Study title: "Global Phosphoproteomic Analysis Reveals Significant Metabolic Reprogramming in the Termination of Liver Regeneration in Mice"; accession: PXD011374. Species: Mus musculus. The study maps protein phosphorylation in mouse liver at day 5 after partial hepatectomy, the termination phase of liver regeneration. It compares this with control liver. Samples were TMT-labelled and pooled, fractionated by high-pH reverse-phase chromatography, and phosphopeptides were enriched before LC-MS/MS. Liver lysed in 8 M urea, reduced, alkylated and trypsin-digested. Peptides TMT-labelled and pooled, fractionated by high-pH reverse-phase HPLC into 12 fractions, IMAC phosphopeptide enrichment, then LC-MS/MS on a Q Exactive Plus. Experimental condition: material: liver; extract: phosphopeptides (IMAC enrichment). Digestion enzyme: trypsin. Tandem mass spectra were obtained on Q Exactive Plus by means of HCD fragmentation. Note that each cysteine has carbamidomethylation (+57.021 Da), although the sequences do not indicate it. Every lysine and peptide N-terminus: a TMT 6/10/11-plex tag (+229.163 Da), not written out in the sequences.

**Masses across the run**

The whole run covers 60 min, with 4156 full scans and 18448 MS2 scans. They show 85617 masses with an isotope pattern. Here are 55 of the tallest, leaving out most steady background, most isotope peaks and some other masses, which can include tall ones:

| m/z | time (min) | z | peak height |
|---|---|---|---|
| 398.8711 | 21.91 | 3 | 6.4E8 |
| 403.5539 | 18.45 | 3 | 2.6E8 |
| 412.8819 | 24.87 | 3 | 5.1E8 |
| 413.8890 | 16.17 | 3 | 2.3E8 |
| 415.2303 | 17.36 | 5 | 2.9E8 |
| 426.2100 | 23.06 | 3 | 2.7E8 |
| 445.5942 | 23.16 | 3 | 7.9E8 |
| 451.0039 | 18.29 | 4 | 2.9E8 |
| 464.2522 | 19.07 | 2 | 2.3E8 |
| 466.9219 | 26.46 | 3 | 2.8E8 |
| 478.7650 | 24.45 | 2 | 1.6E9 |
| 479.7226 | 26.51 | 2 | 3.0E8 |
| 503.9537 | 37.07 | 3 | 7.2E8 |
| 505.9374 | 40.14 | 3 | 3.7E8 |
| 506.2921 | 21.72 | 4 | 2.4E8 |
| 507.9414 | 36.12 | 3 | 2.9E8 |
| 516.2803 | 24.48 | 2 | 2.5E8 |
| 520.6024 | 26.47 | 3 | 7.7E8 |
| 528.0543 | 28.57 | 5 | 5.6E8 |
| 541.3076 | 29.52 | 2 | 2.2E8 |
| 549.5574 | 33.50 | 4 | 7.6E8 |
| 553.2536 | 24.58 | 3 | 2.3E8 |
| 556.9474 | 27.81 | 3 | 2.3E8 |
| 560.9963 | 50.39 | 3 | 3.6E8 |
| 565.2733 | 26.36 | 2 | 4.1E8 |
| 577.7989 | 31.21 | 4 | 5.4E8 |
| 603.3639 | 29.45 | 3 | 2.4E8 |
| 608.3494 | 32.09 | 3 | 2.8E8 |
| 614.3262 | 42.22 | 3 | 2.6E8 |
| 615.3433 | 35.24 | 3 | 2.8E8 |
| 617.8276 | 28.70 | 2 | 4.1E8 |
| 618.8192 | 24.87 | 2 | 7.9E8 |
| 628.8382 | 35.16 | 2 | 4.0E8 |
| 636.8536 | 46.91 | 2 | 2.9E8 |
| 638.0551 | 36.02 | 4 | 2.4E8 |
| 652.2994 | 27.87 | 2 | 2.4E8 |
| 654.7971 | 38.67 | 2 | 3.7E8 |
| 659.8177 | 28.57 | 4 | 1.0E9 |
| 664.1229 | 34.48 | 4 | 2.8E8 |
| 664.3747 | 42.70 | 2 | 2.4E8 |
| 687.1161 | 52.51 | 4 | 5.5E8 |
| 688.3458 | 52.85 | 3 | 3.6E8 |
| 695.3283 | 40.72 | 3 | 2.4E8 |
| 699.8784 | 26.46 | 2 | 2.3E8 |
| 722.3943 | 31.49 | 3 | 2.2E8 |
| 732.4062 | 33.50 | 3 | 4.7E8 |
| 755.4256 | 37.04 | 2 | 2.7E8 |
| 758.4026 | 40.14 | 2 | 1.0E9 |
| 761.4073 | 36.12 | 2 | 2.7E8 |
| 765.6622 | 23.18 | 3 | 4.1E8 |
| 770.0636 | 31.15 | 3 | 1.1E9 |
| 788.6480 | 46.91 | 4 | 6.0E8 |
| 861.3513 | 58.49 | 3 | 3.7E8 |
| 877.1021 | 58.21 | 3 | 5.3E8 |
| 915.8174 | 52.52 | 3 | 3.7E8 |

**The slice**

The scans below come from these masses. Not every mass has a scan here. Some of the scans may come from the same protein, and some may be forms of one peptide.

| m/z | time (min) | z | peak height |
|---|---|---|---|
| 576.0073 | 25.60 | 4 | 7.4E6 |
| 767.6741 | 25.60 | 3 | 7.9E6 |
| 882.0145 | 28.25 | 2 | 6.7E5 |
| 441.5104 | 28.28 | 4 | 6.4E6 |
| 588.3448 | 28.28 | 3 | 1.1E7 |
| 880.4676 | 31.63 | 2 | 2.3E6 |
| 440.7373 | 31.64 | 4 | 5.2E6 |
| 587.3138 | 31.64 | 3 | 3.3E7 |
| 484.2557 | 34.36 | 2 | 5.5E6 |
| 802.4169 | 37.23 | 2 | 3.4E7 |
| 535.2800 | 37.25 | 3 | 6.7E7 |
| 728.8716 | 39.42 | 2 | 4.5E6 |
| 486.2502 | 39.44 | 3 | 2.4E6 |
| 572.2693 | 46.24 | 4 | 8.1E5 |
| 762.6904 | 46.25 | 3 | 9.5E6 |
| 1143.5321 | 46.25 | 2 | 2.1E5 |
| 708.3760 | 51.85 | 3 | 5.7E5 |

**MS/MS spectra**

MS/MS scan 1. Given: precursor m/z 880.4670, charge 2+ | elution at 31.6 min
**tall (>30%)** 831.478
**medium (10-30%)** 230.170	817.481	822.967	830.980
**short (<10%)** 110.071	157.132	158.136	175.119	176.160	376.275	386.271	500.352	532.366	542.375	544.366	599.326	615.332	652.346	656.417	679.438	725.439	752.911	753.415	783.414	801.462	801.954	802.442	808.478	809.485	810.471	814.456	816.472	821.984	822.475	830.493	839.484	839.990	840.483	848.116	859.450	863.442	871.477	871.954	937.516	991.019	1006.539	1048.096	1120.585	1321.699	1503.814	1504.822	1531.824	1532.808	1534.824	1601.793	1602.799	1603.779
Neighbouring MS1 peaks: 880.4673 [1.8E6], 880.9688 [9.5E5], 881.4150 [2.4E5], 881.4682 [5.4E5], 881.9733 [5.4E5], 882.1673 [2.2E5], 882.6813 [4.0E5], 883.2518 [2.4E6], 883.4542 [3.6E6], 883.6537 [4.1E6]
Peak labels: 230.170: intact tag; 376.275: y1; 386.271: b1; 532.366: y3; 542.375: b2; 656.417: b3; 679.438: y4; 725.439: b4-98; 808.478: y5; 831.478: parent-98^2+; 871.477: parent-18^2+; 871.954: parent-17^2+; 937.516: y6; 1006.539: y7-98; 1120.585: y8-98
Candidate: RRNS(+79.97)EEFGVK - near certain

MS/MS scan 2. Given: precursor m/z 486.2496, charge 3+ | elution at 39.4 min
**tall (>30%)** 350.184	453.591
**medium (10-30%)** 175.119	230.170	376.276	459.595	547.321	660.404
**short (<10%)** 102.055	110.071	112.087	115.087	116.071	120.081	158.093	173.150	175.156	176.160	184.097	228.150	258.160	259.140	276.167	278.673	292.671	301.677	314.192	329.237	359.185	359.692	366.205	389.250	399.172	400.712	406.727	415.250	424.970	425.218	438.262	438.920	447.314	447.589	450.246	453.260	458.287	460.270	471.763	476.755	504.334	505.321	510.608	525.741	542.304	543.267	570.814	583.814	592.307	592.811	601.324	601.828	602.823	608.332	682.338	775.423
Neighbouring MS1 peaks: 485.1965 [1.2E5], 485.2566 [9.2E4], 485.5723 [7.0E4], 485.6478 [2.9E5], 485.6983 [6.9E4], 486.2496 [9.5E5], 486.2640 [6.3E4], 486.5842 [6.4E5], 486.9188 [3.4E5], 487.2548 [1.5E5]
Peak labels: 102.055: immonium E; 112.087: immonium R-17; 158.093: y1-17; 175.119: y1; 228.150: b2-98^2+; 230.170: intact tag; 259.140: y2-17; 276.167: y2; 292.671: b3-98^2+; 350.184: b4-98^2+; 389.250: y3; 399.172: b4^2+; 406.727: b5-98^2+; 450.246: b6-98^2+; 453.591: parent-98^3+; 525.741: b7-18^2+; 542.304: b8-98^2+; 547.321: y5; 660.404: y6; 775.423: y7
Candidate: S(+79.97)REDLSALTR - near certain

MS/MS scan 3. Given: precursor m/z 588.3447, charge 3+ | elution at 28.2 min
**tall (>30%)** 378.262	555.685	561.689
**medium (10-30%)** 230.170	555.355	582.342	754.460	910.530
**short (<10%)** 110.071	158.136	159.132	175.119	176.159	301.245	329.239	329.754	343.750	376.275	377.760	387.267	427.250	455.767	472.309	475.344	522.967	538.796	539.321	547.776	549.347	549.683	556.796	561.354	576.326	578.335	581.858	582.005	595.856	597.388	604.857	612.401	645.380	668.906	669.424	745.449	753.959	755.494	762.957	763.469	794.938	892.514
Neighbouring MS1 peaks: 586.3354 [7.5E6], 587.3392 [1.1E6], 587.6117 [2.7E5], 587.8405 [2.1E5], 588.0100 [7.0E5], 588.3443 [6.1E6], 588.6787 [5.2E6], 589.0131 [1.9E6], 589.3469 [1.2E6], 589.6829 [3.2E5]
Peak labels: 110.071: immonium H; 230.170: intact tag; 301.245: a1; 329.239: b1; 343.750: b2^2+; 376.275: y1; 378.262: b3-98^2+; 427.250: b3^2+; 455.767: y7^2+; 475.344: y2; 538.796: b6-18^2+; 555.685: parent-98^3+; 582.342: parent-18^3+; 595.856: b8-98^2+; 612.401: y3; 668.906: y9-98^2+; 669.424: y4; 892.514: y7-18; 910.530: y7
Candidate: VKS(+79.97)PGSGHVK - near certain

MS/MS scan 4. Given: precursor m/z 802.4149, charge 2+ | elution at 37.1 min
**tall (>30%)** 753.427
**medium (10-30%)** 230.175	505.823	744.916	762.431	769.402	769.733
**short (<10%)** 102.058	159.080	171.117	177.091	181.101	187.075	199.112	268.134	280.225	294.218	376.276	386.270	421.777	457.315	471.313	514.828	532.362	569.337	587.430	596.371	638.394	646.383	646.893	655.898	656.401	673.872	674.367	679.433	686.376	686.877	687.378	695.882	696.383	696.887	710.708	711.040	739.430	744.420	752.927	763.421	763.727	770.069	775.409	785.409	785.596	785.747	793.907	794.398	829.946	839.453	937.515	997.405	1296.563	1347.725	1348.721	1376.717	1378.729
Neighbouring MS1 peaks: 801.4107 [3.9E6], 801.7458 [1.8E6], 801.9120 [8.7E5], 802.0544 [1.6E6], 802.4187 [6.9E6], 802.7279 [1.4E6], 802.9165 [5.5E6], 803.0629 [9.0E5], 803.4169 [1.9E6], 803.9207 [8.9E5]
Relative to scan 1, this peptide measures about 156.10 Da lighter. The peaks in common include scan 1's b1, y1, y3, y4 and y6.
Peak labels: 376.276: y1; 386.270: b1; 532.362: y3; 569.337: b3-98; 679.433: y4; 753.427: parent-98^2+; 793.907: parent-17^2+; 937.515: y6
Candidate: RNS(+79.97)EEFGVK - near certain

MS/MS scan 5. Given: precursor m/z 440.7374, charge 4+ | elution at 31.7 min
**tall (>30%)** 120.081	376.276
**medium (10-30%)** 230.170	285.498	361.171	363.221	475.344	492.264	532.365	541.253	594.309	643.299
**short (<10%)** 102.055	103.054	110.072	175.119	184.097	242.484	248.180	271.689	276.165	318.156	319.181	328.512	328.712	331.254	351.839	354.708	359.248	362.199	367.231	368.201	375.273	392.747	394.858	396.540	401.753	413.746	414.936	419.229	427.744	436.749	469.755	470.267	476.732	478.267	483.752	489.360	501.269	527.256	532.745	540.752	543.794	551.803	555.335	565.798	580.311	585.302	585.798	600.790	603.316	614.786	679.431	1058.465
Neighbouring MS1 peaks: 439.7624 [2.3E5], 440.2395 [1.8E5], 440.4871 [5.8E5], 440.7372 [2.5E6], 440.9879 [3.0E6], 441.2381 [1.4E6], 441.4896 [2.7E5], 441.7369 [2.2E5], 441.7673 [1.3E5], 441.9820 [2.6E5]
The same neutral mass as scan 1, in a different charge state and at about the same time. Shared peaks include scan 1's y1, y3 and y4.
Peak labels: 102.055: immonium E; 120.081: immonium F; 230.170: intact tag; 271.689: b2^2+; 318.156: b5^3+; 328.712: b3^2+; 359.248: y1-17; 361.171: b6^3+; 363.221: b4-98^2+; 376.276: y1; 427.744: b5-98^2+; 475.344: y2; 476.732: b5^2+; 492.264: b6-98^2+; 532.365: y3; 532.745: b6-17^2+; 541.253: b6^2+; 565.798: b7-98^2+; 594.309: b8-98^2+; 614.786: b7^2+; 643.299: b8^2+; 679.431: y4
Candidate: RRNS(+79.97)EEFGVK - near certain

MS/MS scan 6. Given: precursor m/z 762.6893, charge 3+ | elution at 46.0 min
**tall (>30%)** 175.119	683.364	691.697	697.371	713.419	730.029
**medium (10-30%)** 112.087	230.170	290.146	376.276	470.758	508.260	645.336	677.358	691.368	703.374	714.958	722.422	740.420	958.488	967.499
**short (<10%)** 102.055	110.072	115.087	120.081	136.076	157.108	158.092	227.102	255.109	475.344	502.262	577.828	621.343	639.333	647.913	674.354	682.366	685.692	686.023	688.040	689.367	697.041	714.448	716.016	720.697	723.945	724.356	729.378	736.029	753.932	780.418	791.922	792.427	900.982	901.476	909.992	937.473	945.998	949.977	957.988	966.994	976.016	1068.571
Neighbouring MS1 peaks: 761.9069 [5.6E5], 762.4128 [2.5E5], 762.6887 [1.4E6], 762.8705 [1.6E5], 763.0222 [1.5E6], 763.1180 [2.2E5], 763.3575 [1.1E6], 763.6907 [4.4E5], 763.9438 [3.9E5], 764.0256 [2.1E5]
Peak labels: 102.055: immonium E; 112.087: immonium R-17; 136.076: immonium Y; 157.108: y1-18; 158.092: y1-17; 175.119: y1; 230.170: intact tag; 290.146: y2; 470.758: b5^2+; 508.260: b2; 621.343: b3; 730.029: parent-98^3+; 949.977: b13-98^2+
Candidate: YDIYRVPS(+79.97)RQS(+79.97)LEDR - likely; or YDIY(+79.97)RVPS(+79.97)RQSLEDR - long shot; or YDIY(+79.97)RVPSRQS(+79.97)LEDR - long shot

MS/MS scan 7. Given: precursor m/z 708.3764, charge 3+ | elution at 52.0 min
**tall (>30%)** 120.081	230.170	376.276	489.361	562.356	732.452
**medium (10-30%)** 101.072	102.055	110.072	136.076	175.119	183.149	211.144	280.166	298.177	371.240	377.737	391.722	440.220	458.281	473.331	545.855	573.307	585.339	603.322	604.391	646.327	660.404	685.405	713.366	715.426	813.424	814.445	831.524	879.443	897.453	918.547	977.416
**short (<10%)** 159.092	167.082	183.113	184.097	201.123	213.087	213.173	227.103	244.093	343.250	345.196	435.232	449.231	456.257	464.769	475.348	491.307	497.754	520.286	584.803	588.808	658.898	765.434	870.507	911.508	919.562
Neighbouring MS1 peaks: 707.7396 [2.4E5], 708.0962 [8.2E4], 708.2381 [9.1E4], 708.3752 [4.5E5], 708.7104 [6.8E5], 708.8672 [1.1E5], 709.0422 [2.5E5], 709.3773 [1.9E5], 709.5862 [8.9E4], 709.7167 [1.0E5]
Peak labels: 101.072: immonium Q; 230.170: intact tag; 280.166: int(SPL-18); 298.177: int(SPL); 345.196: b1; 376.276: y1; 458.281: b2; 489.361: y2; 573.307: b3; 604.391: y3; 713.366: b5-98; 715.426: y4-17; 732.452: y4; 831.524: y5; 897.453: b7-98; 918.547: y6; 977.416: b7-18
Candidate: DIDAS(+79.97)PSPLSVQDLK - very likely

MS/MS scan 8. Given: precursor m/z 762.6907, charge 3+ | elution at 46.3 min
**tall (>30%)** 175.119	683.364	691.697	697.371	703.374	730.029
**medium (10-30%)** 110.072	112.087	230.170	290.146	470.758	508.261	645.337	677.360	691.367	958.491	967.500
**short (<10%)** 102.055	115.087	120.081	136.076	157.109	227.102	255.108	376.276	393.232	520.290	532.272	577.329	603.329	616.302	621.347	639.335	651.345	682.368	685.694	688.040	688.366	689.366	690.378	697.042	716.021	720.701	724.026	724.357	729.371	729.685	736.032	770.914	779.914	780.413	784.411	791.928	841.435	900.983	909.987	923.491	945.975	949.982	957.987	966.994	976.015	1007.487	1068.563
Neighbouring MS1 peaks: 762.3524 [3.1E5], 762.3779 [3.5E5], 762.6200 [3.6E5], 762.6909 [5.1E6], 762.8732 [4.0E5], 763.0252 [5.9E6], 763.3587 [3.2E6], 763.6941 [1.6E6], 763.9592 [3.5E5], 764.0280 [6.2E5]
Peak labels: 102.055: immonium E; 112.087: immonium R-17; 136.076: immonium Y; 157.109: y1-18; 175.119: y1; 230.170: intact tag; 290.146: y2; 393.232: b1; 470.758: b5^2+; 508.261: b2; 520.290: b6^2+; 532.272: y4; 603.329: b3-18; 621.347: b3; 730.029: parent-98^3+; 784.411: b4; 1007.487: b14-98^2+
Candidate: YDIYRVPS(+79.97)RQS(+79.97)LEDR - near certain

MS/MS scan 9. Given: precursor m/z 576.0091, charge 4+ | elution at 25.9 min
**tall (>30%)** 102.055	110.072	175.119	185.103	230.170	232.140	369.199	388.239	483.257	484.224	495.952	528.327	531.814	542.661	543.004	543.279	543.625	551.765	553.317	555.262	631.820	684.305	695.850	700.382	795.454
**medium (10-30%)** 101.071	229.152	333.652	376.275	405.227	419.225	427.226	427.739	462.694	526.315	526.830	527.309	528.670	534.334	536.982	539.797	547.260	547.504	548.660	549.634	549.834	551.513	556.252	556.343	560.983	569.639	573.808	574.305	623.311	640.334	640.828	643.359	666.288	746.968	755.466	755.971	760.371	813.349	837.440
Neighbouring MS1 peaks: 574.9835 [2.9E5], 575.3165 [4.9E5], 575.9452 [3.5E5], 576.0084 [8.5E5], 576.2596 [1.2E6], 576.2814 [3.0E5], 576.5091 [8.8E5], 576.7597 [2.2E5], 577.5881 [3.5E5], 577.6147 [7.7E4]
Peak labels: 101.071: immonium Q; 102.055: immonium E; 110.072: immonium H; 175.119: y1; 185.103: y3^2+; 230.170: intact tag; 232.140: y2; 333.652: y6-18^2+; 369.199: y3; 388.239: b2; 419.225: b7^2+; 462.694: y8-17^2+; 483.257: b8^2+; 484.224: y4; 539.797: b9^2+; 551.513: parent-98^4+; 551.765: parent-98^4+ isotope; 555.262: y5; 574.305: b10-98^2+; 631.820: b11-98^2+; 643.359: b5; 666.288: y6-18; 684.305: y6; 695.850: b12-98^2+; 700.382: b6; 760.371: b13-98^2+; 813.349: y7; 837.440: b7
Candidate: ASPASGHQLS(+79.97)DQEEADHGR - near certain

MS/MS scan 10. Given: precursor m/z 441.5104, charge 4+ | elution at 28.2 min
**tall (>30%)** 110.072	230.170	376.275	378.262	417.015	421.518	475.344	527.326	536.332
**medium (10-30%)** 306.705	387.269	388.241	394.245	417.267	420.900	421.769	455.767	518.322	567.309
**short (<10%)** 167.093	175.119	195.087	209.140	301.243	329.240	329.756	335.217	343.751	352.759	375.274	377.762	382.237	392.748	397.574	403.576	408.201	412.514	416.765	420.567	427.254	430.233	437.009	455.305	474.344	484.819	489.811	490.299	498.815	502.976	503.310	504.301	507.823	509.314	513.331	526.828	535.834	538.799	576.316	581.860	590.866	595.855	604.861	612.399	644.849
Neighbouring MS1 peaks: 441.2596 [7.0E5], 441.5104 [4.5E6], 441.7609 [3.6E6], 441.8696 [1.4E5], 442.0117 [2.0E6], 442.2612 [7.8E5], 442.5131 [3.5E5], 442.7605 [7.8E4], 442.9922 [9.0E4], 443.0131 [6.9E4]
The same neutral mass as scan 3, in a different charge state and at about the same time. Recurring here: scan 3's b1, b2^2+, b3^2+, y1, y2, y3 and y7^2+.
Peak labels: 110.072: immonium H; 167.093: int(GH-28); 195.087: int(GH); 230.170: intact tag; 301.243: a1; 306.705: y3^2+; 329.240: b1; 335.217: y4^2+; 343.751: b2^2+; 376.275: y1; 378.262: b3-98^2+; 417.015: parent-98^4+; 417.267: parent-98^4+ isotope; 427.254: b3^2+; 430.233: b8^3+; 437.009: parent-18^4+; 455.305: b5-98^2+; 455.767: y7^2+; 475.344: y2; 498.815: b6-98^2+; 527.326: b7-98^2+; 538.799: b6-18^2+; 567.309: b7-18^2+; 576.316: b7^2+; 595.855: b8-98^2+; 612.399: y3; 644.849: b8^2+
Candidate: VKS(+79.97)PGSGHVK - near certain

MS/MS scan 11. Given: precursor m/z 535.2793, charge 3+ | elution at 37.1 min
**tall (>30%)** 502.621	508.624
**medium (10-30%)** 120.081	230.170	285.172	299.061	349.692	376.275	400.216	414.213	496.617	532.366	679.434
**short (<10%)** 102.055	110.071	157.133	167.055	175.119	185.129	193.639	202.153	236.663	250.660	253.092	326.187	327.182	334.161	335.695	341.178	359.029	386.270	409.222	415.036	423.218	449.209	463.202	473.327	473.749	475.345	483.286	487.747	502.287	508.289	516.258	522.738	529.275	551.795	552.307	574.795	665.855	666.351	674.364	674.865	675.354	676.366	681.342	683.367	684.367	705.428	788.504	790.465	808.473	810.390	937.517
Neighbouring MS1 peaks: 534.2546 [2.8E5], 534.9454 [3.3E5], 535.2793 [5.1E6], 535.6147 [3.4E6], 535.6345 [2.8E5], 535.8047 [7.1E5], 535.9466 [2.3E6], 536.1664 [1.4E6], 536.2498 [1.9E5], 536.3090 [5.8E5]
The same neutral mass as scan 4, at another charge and at about the same time. Shared peaks include that scan's b1, y1, y3, y4 and y6.
Peak labels: 102.055: immonium E; 120.081: immonium F; 193.639: b1^2+; 230.170: intact tag; 250.660: b2^2+; 285.172: b3-98^2+; 334.161: b3^2+; 349.692: b4-98^2+; 376.275: y1; 386.270: b1; 414.213: b5-98^2+; 463.202: b5^2+; 475.345: y2; 483.286: b2-17; 487.747: b6-98^2+; 502.621: parent-98^3+; 516.258: b7-98^2+; 529.275: parent-18^3+; 532.366: y3; 679.434: y4; 790.465: y5-18; 808.473: y5; 937.517: y6
Candidate: RNS(+79.97)EEFGVK - near certain

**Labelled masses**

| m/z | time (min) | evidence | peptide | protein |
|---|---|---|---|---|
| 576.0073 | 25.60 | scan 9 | ASPASGHQLS(+79.97)DQEEADHGR | Tjp3 |
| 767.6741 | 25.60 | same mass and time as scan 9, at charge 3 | ASPASGHQLS(+79.97)DQEEADHGR | Tjp3 |
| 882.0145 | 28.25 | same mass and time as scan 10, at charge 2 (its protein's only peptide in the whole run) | VKS(+79.97)PGSGHVK | Trim2 (rests on one peptide) |
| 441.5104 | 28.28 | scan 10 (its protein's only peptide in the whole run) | VKS(+79.97)PGSGHVK | Trim2 (rests on one peptide) |
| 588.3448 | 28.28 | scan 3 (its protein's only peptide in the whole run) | VKS(+79.97)PGSGHVK | Trim2 (rests on one peptide) |
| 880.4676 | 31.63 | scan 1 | RRNS(+79.97)EEFGVK | Tjp3 |
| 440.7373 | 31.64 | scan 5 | RRNS(+79.97)EEFGVK | Tjp3 |
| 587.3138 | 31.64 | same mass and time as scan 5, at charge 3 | RRNS(+79.97)EEFGVK | Tjp3 |
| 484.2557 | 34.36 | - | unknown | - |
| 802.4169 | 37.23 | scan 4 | RNS(+79.97)EEFGVK | Tjp3 |
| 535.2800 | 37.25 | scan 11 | RNS(+79.97)EEFGVK | Tjp3 |
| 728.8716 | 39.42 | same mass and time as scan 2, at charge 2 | S(+79.97)REDLSALTR | Tjp3 |
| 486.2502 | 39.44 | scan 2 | S(+79.97)REDLSALTR | Tjp3 |
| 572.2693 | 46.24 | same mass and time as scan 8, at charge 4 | YDIYRVPS(+79.97)RQS(+79.97)LEDR | Tjp3 |
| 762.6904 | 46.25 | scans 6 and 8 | YDIYRVPS(+79.97)RQS(+79.97)LEDR | Tjp3 |
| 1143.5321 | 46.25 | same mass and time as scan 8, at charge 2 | YDIYRVPS(+79.97)RQS(+79.97)LEDR | Tjp3 |
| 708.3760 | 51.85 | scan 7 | DIDAS(+79.97)PSPLSVQDLK | Sugp1 |

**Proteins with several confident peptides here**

- Scans 1, 2, 4, 5, 6, 8, 9 and 11: 5 peptides of Tight junction protein ZO-3 (Tjp3, Q9QXY1). These scans cover residues 102-120, 192-201, 349-363 and 584-593 of its 905 residues.